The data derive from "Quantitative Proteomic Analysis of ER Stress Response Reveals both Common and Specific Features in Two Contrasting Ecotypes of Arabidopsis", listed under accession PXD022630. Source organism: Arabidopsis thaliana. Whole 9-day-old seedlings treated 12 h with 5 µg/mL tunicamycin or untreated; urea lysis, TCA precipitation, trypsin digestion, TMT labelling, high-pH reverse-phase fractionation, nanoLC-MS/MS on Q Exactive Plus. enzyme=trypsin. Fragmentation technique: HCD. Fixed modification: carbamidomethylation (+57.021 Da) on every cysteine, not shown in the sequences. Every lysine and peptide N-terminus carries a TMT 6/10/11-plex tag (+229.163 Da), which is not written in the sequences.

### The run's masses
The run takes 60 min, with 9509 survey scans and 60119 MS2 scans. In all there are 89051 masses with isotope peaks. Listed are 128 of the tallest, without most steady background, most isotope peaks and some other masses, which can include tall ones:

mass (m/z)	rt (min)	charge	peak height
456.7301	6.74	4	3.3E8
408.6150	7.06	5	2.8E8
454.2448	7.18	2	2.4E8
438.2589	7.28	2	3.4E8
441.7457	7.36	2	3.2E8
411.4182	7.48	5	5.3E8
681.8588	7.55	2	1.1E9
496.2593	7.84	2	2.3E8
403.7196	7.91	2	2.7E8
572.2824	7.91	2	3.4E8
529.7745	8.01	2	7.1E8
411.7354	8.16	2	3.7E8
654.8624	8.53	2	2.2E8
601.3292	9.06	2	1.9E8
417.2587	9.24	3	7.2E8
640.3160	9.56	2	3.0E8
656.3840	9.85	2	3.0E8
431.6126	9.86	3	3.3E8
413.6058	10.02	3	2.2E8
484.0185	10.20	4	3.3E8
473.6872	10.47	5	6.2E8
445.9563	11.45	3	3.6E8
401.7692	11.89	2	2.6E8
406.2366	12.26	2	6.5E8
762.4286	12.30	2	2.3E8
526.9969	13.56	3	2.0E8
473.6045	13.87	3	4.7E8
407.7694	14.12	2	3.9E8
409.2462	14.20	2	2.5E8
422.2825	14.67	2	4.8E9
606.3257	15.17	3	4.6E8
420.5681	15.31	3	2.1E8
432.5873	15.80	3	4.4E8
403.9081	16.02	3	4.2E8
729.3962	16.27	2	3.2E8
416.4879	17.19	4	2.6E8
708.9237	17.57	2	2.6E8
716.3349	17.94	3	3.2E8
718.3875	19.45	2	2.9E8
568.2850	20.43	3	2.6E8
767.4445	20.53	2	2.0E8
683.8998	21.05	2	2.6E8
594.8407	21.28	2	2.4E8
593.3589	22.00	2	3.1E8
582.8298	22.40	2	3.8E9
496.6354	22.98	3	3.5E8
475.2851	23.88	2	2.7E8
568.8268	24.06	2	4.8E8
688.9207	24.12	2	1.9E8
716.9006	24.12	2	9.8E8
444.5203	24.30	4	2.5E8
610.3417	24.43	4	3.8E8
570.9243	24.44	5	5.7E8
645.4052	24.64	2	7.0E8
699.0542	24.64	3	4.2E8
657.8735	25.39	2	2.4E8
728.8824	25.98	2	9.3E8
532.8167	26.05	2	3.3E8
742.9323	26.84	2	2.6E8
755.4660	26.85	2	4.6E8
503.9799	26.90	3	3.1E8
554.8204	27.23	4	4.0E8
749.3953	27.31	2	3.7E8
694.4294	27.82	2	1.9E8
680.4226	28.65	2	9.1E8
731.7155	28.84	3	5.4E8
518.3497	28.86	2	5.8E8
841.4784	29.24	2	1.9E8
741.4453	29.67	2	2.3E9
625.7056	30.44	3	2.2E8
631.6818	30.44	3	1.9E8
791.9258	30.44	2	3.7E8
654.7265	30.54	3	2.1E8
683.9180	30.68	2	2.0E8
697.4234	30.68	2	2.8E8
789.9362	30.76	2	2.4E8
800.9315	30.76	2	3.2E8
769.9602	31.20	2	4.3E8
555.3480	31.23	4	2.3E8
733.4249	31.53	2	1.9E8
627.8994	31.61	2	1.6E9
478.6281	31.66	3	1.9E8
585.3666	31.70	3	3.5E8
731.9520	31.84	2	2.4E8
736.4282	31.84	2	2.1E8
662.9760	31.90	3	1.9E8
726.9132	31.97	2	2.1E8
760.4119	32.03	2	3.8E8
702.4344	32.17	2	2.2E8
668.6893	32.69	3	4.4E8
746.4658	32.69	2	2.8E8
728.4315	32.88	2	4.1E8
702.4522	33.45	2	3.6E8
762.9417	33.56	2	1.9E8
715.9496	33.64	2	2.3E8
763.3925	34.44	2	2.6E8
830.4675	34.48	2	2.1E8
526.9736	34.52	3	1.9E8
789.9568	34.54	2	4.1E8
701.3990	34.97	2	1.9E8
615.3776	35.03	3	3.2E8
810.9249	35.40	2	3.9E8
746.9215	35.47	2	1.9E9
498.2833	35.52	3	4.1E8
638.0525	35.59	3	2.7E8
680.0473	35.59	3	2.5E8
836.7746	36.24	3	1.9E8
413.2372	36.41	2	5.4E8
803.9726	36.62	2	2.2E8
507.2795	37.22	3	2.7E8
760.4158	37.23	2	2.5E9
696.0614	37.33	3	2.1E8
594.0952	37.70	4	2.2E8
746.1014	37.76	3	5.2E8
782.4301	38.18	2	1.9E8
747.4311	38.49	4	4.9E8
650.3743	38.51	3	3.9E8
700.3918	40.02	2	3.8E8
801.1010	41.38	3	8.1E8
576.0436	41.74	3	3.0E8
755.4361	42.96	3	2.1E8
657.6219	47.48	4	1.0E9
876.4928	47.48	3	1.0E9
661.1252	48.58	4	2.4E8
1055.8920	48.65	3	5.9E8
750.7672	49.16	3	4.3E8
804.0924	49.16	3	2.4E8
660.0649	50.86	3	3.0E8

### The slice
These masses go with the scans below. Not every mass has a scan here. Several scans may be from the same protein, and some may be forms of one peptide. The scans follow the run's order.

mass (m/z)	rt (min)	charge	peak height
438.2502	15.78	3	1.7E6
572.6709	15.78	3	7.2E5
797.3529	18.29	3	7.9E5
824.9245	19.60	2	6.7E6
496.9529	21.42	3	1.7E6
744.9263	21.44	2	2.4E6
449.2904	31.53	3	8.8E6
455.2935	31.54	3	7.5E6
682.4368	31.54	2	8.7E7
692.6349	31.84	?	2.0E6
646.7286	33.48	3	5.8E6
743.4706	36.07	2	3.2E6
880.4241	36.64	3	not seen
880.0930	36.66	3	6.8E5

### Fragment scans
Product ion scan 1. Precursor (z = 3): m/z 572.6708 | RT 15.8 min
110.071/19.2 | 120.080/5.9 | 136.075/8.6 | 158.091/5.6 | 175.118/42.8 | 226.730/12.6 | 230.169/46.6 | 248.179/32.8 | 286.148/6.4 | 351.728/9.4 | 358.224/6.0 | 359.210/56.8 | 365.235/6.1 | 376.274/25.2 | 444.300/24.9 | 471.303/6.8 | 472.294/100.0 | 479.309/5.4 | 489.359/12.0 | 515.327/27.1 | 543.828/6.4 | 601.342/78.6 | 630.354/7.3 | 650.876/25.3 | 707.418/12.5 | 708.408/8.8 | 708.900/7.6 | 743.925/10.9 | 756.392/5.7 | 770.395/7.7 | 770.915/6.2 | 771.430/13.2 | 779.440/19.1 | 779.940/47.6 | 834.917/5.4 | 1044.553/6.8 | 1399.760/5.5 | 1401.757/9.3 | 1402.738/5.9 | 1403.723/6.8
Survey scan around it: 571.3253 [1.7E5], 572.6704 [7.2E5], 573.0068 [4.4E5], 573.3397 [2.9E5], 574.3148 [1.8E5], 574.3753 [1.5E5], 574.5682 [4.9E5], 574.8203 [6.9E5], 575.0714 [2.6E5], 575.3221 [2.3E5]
Putative peptide: AGLKEEDVLQR
Assignment confidence: near certain, 99%
Labelled peaks: 175.118 = y(1) +R, 515.327 = y(4) +VLQ, 630.354 = y(5) +D, 708.408 = y(10)^2+, 358.224 = b(2) +AG, 479.309 = b(5)^2+ +LKE, 543.828 = b(6)^2+ +E, 601.342 = b(7)^2+ +D, 650.876 = b(8)^2+ +V, 707.418 = b(9)^2+ +L, 158.091 = y(1)-NH3, 286.148 = y(2)-NH3, 230.169 = cleaved tag, 708.900 = y(10)^2+ isotope

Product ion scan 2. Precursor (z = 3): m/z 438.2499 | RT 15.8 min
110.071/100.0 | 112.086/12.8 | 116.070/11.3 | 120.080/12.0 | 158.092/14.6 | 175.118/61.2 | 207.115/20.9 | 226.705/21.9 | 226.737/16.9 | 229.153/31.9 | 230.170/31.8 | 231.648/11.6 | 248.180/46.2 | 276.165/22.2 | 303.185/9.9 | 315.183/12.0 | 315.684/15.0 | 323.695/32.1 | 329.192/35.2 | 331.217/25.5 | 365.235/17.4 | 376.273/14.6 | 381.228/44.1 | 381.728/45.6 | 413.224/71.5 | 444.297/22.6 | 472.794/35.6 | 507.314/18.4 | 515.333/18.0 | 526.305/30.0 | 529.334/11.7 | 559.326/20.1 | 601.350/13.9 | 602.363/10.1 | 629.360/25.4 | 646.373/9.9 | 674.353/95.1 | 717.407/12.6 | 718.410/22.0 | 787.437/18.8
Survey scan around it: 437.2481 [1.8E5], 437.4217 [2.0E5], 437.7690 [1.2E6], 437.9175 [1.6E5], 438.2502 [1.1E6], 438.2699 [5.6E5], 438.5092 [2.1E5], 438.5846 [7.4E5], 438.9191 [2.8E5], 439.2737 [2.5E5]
Putative peptide: TIN(deam)DLIHTR
Assignment confidence: near certain, 99%
Labelled peaks: 175.118 = y(1) +R, 276.165 = y(2) +T, 413.224 = y(3) +H, 207.115 = y(3)^2+, 526.305 = y(4) +I, 331.217 = b(1) +T, 444.297 = b(2) +I, 559.326 = b(3) +N(deam), 674.353 = b(4) +D, 787.437 = b(5) +L, 158.092 = y(1)-NH3, 110.071 = H immonium, 112.086 = R-NH3 immonium, 230.170 = cleaved tag

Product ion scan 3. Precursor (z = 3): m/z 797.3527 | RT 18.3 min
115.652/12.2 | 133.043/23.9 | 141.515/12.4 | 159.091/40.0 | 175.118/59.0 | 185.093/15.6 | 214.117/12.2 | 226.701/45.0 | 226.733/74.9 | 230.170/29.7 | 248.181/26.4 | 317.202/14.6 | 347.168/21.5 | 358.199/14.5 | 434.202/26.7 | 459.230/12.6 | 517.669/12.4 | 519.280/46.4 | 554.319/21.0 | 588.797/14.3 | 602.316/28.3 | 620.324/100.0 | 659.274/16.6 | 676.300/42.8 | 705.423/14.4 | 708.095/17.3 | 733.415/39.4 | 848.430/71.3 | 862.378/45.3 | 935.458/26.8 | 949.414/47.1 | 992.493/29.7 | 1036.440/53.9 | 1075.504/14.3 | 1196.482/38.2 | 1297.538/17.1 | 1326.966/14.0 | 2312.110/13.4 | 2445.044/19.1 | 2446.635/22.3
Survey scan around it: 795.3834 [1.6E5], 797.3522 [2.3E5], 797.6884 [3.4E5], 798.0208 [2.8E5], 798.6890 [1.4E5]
Putative peptide: SMATLDSGTTCSSWNQSGDR
Assignment confidence: near certain, 99%
Labelled peaks: 175.118 = y(1) +R, 347.168 = y(3) +GD, 434.202 = y(4) +S, 676.300 = y(6) +NQ, 862.378 = y(7) +W, 949.414 = y(8) +S, 1036.440 = y(9) +S, 1196.482 = y(10) +C, 1297.538 = y(11) +T, 317.202 = b(1) +S, 519.280 = b(3) +MA, 620.324 = b(4) +T, 733.415 = b(5) +L, 848.430 = b(6) +D, 935.458 = b(7) +S, 992.493 = b(8) +G, 659.274 = y(6)-NH3, 602.316 = b(4)-H2O, 1075.504 = b(9)-H2O, 705.423 = a(5), 133.043 = C(cam) immonium, 159.091 = W immonium, 230.170 = cleaved tag

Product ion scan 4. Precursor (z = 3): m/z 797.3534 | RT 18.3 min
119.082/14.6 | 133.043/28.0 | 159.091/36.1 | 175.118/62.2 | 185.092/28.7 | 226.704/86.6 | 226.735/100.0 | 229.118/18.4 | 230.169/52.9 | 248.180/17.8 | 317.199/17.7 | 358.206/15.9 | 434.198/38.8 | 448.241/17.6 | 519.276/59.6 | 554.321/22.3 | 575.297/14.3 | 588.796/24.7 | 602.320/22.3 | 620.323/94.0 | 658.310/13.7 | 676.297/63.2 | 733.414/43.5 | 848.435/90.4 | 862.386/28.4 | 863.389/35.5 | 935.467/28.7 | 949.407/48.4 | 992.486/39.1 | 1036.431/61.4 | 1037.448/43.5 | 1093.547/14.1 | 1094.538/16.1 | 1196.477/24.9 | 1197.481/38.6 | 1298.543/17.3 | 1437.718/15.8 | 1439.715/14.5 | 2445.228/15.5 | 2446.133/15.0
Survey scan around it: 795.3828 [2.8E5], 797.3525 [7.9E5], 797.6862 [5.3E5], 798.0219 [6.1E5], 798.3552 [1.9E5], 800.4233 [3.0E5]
The same precursor as scan 3 and at about the same time. The peaks in common include that scan's b(8), y(1), y(4), y(6), y(7), y(8), y(9) and y(10).
Putative peptide: SMATLDSGTTCSSWNQSGDR
Assignment confidence: near certain, 99%
Labelled peaks: 175.118 = y(1) +R, 434.198 = y(4) +SGD, 676.297 = y(6) +NQ, 862.386 = y(7) +W, 949.407 = y(8) +S, 1036.431 = y(9) +S, 1196.477 = y(10) +C, 1037.448 = y(19)^2+, 317.199 = b(1) +S, 448.241 = b(2) +M, 519.276 = b(3) +A, 620.323 = b(4) +T, 733.414 = b(5) +L, 848.435 = b(6) +D, 935.467 = b(7) +S, 992.486 = b(8) +G, 1093.547 = b(9) +T, 602.320 = b(4)-H2O, 229.118 = internal LD, 133.043 = C(cam) immonium, 159.091 = W immonium, 230.169 = cleaved tag, 1094.538 = b(9) isotope

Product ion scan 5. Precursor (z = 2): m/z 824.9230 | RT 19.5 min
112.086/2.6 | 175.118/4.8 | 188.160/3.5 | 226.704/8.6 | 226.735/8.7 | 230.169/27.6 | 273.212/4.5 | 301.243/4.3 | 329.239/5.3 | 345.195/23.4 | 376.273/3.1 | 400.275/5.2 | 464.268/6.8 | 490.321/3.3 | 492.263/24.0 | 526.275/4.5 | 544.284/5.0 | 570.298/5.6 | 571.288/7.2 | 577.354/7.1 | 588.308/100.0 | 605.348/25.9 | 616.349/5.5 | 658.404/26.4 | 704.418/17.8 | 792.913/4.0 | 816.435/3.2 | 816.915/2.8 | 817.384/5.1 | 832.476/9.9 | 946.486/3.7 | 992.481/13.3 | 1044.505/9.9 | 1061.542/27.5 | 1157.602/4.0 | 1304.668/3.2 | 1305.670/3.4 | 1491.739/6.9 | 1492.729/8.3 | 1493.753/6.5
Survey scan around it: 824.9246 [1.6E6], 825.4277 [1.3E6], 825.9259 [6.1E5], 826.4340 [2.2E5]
Putative peptide: DFIVQGGDPTGTGR
Assignment confidence: near certain, 99%
Labelled peaks: 175.118 = y(1) +R, 588.308 = y(6), 817.384 = y(9) +GGD, 1044.505 = y(11) +VQ, 1157.602 = y(12) +I, 1304.668 = y(13) +F, 345.195 = b(1) +D, 492.263 = b(2) +F, 605.348 = b(3) +I, 704.418 = b(4) +V, 832.476 = b(5) +Q, 1061.542 = b(8) +GGD, 570.298 = y(6)-H2O, 571.288 = y(6)-NH3, 464.268 = a(2), 577.354 = a(3), 112.086 = R-NH3 immonium, 230.169 = cleaved tag, 1305.670 = y(13) isotope

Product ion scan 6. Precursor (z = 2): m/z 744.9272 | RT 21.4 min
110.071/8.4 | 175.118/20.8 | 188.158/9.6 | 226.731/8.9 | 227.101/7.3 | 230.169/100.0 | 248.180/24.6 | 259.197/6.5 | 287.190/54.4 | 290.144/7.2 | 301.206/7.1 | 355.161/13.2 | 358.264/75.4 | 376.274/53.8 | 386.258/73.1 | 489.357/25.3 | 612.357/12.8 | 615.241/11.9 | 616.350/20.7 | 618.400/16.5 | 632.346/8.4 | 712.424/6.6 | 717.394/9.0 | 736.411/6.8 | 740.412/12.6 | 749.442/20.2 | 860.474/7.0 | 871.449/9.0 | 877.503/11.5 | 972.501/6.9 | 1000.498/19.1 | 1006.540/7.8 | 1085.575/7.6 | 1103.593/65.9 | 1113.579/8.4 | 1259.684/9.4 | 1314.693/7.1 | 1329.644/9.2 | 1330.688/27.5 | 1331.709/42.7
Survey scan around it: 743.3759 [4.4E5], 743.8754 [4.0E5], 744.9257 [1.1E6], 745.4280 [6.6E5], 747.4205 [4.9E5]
Putative peptide: GVPEQMEIK
Assignment confidence: near certain, 99%
Labelled peaks: 376.274 = y(1) +K, 489.357 = y(2) +I, 618.400 = y(3) +E, 749.442 = y(4) +M, 877.503 = y(5) +Q, 1006.540 = y(6) +E, 1103.593 = y(7) +P, 287.190 = b(1) +G, 386.258 = b(2) +V, 612.357 = b(4) +PE, 740.412 = b(5) +Q, 871.449 = b(6) +M, 1000.498 = b(7) +E, 1113.579 = b(8) +I, 860.474 = y(5)-NH3, 1085.575 = y(7)-H2O, 259.197 = a(1), 358.264 = a(2), 712.424 = a(5), 972.501 = a(7), 736.411 = prec-NH3^2+, 227.101 = internal PE, 355.161 = internal PEQ, 615.241 = internal PEQME, 230.169 = cleaved tag

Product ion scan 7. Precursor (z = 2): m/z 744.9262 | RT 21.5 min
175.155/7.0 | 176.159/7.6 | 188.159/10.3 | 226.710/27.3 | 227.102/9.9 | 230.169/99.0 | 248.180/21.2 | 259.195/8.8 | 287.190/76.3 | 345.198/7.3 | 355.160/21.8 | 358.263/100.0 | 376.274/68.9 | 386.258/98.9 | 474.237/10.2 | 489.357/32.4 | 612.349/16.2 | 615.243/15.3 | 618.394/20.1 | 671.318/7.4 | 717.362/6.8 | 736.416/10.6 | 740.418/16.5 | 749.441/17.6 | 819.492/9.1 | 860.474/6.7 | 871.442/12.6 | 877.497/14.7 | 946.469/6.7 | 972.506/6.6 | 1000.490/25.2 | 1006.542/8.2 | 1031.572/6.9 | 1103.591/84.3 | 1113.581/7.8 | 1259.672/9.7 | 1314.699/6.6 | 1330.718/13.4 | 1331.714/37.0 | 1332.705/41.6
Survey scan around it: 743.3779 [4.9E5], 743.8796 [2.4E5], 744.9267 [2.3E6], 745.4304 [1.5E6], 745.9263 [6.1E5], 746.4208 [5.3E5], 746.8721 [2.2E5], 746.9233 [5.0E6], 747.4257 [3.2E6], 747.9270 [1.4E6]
The same precursor as scan 6 and at about the same time. Shared peaks include that scan's b(8), y(1), y(2), y(3), y(4), y(5), y(6) and y(7).
Putative peptide: GVPEQMEIK
Assignment confidence: near certain, 99%
Labelled peaks: 376.274 = y(1) +K, 489.357 = y(2) +I, 618.394 = y(3) +E, 749.441 = y(4) +M, 877.497 = y(5) +Q, 1006.542 = y(6) +E, 1103.591 = y(7) +P, 287.190 = b(1) +G, 386.258 = b(2) +V, 612.349 = b(4) +PE, 740.418 = b(5) +Q, 871.442 = b(6) +M, 1000.490 = b(7) +E, 1113.581 = b(8) +I, 860.474 = y(5)-NH3, 259.195 = a(1), 358.263 = a(2), 972.506 = a(7), 736.416 = prec-NH3^2+, 227.102 = internal PE, 355.160 = internal PEQ, 615.243 = internal PEQME, 230.169 = cleaved tag

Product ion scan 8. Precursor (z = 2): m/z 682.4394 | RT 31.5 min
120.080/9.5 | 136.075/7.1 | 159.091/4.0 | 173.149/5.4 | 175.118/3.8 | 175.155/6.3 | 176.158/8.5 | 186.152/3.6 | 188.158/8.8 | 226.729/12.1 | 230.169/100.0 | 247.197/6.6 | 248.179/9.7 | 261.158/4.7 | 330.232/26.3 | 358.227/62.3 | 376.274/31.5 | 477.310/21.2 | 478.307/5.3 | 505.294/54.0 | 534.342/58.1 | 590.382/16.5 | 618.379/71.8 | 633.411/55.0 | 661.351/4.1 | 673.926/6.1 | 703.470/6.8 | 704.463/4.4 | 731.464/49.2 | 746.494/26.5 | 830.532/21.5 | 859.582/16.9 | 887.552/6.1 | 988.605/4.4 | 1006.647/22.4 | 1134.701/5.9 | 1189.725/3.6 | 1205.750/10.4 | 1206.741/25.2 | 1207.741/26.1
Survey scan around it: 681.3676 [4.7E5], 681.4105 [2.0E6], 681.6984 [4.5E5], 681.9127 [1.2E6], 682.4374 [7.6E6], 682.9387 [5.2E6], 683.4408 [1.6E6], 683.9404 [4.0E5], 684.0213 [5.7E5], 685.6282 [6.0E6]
Putative peptide: QFLIVGTK
Assignment confidence: near certain, 99%
Labelled peaks: 376.274 = y(1) +K, 534.342 = y(3) +GT, 633.411 = y(4) +V, 746.494 = y(5) +I, 859.582 = y(6) +L, 1006.647 = y(7) +F, 358.227 = b(1) +Q, 505.294 = b(2) +F, 618.379 = b(3) +L, 731.464 = b(4) +I, 830.532 = b(5) +V, 887.552 = b(6) +G, 988.605 = b(7) +T, 330.232 = a(1), 590.382 = a(3), 703.470 = a(4), 673.926 = prec-NH3^2+, 261.158 = internal FL, 120.080 = F immonium, 230.169 = cleaved tag, 704.463 = a(4) isotope

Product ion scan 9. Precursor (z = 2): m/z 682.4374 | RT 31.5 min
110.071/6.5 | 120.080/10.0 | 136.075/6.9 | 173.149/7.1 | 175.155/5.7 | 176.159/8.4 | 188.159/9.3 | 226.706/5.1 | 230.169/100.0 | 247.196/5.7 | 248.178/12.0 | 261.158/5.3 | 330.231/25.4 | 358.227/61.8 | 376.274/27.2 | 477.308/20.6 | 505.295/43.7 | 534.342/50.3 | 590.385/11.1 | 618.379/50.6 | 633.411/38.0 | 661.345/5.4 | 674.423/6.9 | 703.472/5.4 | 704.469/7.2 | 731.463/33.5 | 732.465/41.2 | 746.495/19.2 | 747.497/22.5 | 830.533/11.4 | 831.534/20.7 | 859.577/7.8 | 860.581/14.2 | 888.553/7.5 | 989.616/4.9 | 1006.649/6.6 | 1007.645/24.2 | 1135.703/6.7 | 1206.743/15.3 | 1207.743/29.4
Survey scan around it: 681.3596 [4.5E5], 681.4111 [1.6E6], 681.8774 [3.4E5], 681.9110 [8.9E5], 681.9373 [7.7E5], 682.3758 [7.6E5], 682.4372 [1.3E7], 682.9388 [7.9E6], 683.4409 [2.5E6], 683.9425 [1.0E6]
Same precursor as scan 8 and at about the same time. Recurring here: scan 8's b(4), b(5), y(1), y(3), y(4), y(5), y(6) and y(7).
Putative peptide: QFLIVGTK
Assignment confidence: near certain, 99%
Labelled peaks: 376.274 = y(1) +K, 534.342 = y(3) +GT, 633.411 = y(4) +V, 746.495 = y(5) +I, 859.577 = y(6) +L, 1006.649 = y(7) +F, 358.227 = b(1) +Q, 505.295 = b(2) +F, 618.379 = b(3) +L, 731.463 = b(4) +I, 830.533 = b(5) +V, 989.616 = y(7)-NH3, 330.231 = a(1), 590.385 = a(3), 703.472 = a(4), 261.158 = internal FL, 120.080 = F immonium, 230.169 = cleaved tag

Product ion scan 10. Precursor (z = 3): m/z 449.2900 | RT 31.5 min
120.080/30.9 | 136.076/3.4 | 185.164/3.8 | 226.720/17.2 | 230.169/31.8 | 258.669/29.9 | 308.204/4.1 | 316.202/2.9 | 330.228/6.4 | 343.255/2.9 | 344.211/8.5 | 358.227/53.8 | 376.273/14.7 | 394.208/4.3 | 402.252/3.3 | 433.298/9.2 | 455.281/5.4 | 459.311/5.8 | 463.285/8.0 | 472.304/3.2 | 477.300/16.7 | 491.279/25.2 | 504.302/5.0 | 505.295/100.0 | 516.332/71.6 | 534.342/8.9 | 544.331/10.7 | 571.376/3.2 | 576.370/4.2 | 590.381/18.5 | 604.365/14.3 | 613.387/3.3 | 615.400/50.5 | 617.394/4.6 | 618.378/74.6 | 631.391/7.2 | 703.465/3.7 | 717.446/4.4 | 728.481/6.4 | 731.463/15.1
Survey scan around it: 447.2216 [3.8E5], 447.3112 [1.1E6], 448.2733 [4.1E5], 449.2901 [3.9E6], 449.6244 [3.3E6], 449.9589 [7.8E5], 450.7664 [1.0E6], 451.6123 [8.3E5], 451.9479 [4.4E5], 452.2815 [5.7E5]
Against scan 9, the neutral mass is about 18.01 Da lighter. The peaks in common include scan 9's b(1), b(2), b(3), b(4) and y(1). Moved by the same mass: that scan's y(3) to 516.332, y(4) to 615.400, y(5) to 728.481.
Putative peptide: QFLIVGT(-h2o)K
Assignment confidence: very likely, 85%
Labelled peaks: 376.273 = y(1) +K, 459.311 = y(2) +T(-h2o), 516.332 = y(3) +G, 258.669 = y(3)^2+, 615.400 = y(4) +V, 308.204 = y(4)^2+, 728.481 = y(5) +I, 358.227 = b(1) +Q, 505.295 = b(2) +F, 618.378 = b(3) +L, 731.463 = b(4) +I, 330.228 = a(1), 477.300 = a(2), 590.381 = a(3), 703.465 = a(4), 120.080 = F immonium, 230.169 = cleaved tag

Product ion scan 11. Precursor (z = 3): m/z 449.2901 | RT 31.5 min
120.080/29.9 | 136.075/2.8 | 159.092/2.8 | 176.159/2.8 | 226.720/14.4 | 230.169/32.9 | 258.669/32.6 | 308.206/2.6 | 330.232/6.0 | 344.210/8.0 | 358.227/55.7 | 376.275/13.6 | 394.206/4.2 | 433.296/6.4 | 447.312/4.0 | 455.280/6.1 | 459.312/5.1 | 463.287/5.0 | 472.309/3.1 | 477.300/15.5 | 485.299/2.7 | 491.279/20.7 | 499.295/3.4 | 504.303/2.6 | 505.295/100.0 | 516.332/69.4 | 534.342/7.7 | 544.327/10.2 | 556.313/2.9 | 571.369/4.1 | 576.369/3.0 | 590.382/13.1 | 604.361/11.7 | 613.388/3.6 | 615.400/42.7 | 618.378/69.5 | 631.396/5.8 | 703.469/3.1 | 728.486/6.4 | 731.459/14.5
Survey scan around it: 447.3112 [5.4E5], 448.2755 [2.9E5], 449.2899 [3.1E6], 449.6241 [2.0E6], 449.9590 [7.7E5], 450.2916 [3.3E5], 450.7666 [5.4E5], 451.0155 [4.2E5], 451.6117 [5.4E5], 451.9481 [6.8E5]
The same precursor as scan 10 and at about the same time. Recurring here: scan 10's b(4), y(1), y(2), y(3), y(3)^2+, y(4), y(4)^2+ and y(5).
Putative peptide: QFLIVGT(-h2o)K
Assignment confidence: very likely, 85%
Labelled peaks: 376.275 = y(1) +K, 459.312 = y(2) +T(-h2o), 516.332 = y(3) +G, 258.669 = y(3)^2+, 615.400 = y(4) +V, 308.206 = y(4)^2+, 728.486 = y(5) +I, 358.227 = b(1) +Q, 505.295 = b(2) +F, 618.378 = b(3) +L, 731.459 = b(4) +I, 330.232 = a(1), 477.300 = a(2), 590.382 = a(3), 703.469 = a(4), 120.080 = F immonium, 230.169 = cleaved tag

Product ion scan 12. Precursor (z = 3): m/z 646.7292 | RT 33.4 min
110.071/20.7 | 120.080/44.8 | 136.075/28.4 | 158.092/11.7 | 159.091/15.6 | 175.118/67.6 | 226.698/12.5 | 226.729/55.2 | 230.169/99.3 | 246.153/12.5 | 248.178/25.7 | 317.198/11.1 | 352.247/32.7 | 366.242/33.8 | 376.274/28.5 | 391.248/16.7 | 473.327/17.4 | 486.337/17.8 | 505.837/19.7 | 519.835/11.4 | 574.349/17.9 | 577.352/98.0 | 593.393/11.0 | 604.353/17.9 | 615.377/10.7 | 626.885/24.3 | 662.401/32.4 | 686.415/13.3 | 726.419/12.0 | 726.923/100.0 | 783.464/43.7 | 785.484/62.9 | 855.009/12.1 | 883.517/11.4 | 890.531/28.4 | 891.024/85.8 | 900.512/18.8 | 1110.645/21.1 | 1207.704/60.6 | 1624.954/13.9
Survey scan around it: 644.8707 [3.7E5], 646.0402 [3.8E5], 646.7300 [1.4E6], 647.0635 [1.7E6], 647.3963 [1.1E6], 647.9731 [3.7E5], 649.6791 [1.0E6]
Putative peptide: SGKPPLDVAELVVR
Assignment confidence: near certain, 99%
Labelled peaks: 175.118 = y(1) +R, 486.337 = y(4) +LVV, 615.377 = y(5) +E, 686.415 = y(6) +A, 785.484 = y(7) +V, 900.512 = y(8) +D, 1110.645 = y(10) +PL, 1207.704 = y(11) +P, 604.353 = y(11)^2+, 317.198 = b(1) +S, 366.242 = b(3)^2+ +GK, 519.835 = b(6)^2+ +PPL, 577.352 = b(7)^2+ +D, 626.885 = b(8)^2+ +V, 662.401 = b(9)^2+ +A, 726.923 = b(10)^2+ +E, 783.464 = b(11)^2+ +L, 158.092 = y(1)-NH3, 230.169 = cleaved tag

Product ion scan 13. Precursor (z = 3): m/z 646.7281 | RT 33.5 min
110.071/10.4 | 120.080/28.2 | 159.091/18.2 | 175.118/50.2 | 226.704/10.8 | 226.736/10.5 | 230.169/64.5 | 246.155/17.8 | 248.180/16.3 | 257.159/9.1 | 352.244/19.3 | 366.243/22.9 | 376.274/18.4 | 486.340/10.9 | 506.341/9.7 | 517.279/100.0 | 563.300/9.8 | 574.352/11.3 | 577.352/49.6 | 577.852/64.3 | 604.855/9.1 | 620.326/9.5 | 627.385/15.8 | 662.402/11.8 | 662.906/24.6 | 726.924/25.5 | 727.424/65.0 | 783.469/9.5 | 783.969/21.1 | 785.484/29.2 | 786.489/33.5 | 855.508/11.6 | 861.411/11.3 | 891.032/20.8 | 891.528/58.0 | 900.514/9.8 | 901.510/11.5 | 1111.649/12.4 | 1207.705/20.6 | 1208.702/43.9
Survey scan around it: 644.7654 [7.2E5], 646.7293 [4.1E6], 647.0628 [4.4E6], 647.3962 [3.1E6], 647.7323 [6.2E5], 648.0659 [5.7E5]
The same precursor as scan 12 and at about the same time. Shared peaks include scan 12's b(9)^2+, b(10)^2+, b(11)^2+, y(1), y(4), y(7), y(8) and y(11).
Putative peptide: SGKPPLDVAELVVR
Assignment confidence: near certain, 99%
Labelled peaks: 175.118 = y(1) +R, 486.340 = y(4) +LVV, 785.484 = y(7) +VAE, 900.514 = y(8) +D, 1207.705 = y(11) +PPL, 366.243 = b(3)^2+ +SGK, 577.352 = b(7)^2+, 662.402 = b(9)^2+ +VA, 726.924 = b(10)^2+ +E, 783.469 = b(11)^2+ +L, 257.159 = y(2)-NH3, 230.169 = cleaved tag, 577.852 = b(7)^2+ isotope

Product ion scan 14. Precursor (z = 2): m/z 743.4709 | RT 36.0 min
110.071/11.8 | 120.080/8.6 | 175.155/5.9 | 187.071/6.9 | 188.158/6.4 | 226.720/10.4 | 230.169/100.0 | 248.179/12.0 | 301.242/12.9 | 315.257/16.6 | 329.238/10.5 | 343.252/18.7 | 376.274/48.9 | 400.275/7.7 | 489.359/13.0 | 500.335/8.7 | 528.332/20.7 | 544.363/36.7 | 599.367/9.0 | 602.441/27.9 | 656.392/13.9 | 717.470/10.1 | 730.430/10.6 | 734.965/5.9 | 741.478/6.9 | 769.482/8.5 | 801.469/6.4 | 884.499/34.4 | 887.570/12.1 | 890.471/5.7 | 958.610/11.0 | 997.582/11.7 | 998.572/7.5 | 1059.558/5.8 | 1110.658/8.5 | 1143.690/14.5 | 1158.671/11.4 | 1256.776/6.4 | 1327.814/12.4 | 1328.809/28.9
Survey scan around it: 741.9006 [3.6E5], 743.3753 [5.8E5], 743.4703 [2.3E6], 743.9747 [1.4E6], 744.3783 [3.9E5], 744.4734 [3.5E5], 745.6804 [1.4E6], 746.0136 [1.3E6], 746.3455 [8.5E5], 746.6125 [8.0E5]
Putative peptide: LGQAGIDLLK
Assignment confidence: near certain, 99%
Labelled peaks: 376.274 = y(1) +K, 489.359 = y(2) +L, 602.441 = y(3) +L, 717.470 = y(4) +D, 887.570 = y(6) +GI, 958.610 = y(7) +A, 1143.690 = y(9) +GQ, 343.252 = b(1) +L, 400.275 = b(2) +G, 528.332 = b(3) +Q, 599.367 = b(4) +A, 656.392 = b(5) +G, 769.482 = b(6) +I, 884.499 = b(7) +D, 997.582 = b(8) +L, 1110.658 = b(9) +L, 315.257 = a(1), 500.335 = a(3), 741.478 = a(6), 734.965 = prec-NH3^2+, 230.169 = cleaved tag, 998.572 = b(8) isotope

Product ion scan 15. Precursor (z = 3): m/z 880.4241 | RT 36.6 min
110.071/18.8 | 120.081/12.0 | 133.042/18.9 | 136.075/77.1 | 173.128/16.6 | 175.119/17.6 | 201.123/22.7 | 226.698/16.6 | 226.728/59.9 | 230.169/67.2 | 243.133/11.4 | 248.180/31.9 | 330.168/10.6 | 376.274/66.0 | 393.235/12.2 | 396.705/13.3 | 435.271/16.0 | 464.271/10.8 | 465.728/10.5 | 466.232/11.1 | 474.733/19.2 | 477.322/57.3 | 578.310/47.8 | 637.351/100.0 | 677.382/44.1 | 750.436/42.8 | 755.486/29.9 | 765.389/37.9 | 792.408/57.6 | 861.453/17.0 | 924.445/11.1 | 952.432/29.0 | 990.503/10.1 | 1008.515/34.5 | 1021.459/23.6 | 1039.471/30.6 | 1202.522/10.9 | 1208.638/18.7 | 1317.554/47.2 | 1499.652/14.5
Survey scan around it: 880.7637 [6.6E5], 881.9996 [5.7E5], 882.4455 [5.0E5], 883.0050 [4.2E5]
Putative peptide: YANVDCSYDLSLEELCTK selected as M+1
Assignment confidence: near certain, 99%
Labelled peaks: 376.274 = y(1) +K, 477.322 = y(2) +T, 637.351 = y(3) +C, 750.436 = y(4) +L, 1008.515 = y(6) +EE, 1208.638 = y(8) +SL, 393.235 = b(1) +Y, 464.271 = b(2) +A, 578.310 = b(3) +N, 677.382 = b(4) +V, 792.408 = b(5) +D, 952.432 = b(6) +C, 1039.471 = b(7) +S, 1202.522 = b(8) +Y, 1317.554 = b(9) +D, 861.453 = y(5)-H2O, 990.503 = y(6)-H2O, 1021.459 = b(7)-H2O, 1499.652 = b(11)-H2O, 924.445 = a(6), 173.128 = internal LS-CO, 201.123 = internal LS, 243.133 = internal LE, 330.168 = internal SLE, 133.042 = C(cam) immonium, 136.075 = Y immonium, 230.169 = cleaved tag

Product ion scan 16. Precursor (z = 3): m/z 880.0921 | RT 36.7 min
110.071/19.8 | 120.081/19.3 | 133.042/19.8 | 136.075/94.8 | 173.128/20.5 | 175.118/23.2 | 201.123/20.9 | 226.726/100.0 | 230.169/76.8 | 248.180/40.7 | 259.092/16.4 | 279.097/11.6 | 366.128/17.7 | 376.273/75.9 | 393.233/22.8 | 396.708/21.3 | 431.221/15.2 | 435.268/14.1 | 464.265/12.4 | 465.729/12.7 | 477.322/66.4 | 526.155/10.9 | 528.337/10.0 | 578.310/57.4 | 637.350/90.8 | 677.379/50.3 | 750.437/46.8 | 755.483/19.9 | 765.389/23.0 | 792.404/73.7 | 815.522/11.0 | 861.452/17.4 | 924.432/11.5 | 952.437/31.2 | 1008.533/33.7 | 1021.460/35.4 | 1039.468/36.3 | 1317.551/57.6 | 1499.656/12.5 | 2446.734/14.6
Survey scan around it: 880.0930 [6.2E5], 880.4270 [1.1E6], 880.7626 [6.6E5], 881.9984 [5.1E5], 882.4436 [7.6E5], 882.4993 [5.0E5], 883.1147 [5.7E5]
Putative peptide: YANVDCSYDLSLEELCTK
Assignment confidence: near certain, 99%
Labelled peaks: 376.273 = y(1) +K, 477.322 = y(2) +T, 637.350 = y(3) +C, 750.437 = y(4) +L, 1008.533 = y(6) +EE, 393.233 = b(1) +Y, 464.265 = b(2) +A, 578.310 = b(3) +N, 677.379 = b(4) +V, 792.404 = b(5) +D, 952.437 = b(6) +C, 1039.468 = b(7) +S, 1317.551 = b(9) +YD, 1021.460 = b(7)-H2O, 1499.656 = b(11)-H2O, 924.432 = a(6), 173.128 = internal LS-CO, 201.123 = internal LS, 259.092 = internal EE, 279.097 = internal YD, 366.128 = internal SYD, 526.155 = internal DCSY, 133.042 = C(cam) immonium, 136.075 = Y immonium, 230.169 = cleaved tag

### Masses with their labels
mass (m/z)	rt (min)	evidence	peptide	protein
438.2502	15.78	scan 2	TIN(deam)DLIHTR	SYCO
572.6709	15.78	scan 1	AGLKEEDVLQR	SYCO
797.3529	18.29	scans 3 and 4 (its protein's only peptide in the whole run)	SMATLDSGTTCSSWNQSGDR	SEH1 (rests on one peptide)
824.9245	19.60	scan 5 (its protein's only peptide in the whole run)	DFIVQGGDPTGTGR	CYP18-2 (rests on one peptide)
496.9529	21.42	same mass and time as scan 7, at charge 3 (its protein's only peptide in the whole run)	GVPEQMEIK	hypothetical protein (A0A7G2DXR5) (rests on one peptide)
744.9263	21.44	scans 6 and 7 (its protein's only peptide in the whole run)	GVPEQMEIK	hypothetical protein (A0A7G2DXR5) (rests on one peptide)
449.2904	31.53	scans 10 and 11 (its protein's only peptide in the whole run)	QFLIVGT(-h2o)K	rps2 (rests on one peptide)
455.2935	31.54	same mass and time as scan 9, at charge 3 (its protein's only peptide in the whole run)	QFLIVGTK	rps2 (rests on one peptide)
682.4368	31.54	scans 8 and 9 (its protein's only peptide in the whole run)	QFLIVGTK	rps2 (rests on one peptide)
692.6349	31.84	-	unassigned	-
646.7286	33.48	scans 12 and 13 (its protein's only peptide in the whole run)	SGKPPLDVAELVVR	At5g08100 (rests on one peptide)
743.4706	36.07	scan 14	LGQAGIDLLK	PGDH3
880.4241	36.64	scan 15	YANVDCSYDLSLEELCTK selected as M+1	PGDH3
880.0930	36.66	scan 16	YANVDCSYDLSLEELCTK	PGDH3

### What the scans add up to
- Scans 1 and 2: 2 peptides of Cysteine--tRNA ligase, chloroplastic/mitochondrial (SYCO, F4IPY2). These scans cover residues 442-450 and 498-508 of its 563 residues.
- Scans 14, 15 and 16: 2 peptides of D-3-phosphoglycerate dehydrogenase 3, chloroplastic (PGDH3, Q9LT69). These scans cover residues 55-64 and 66-83 of its 588 residues.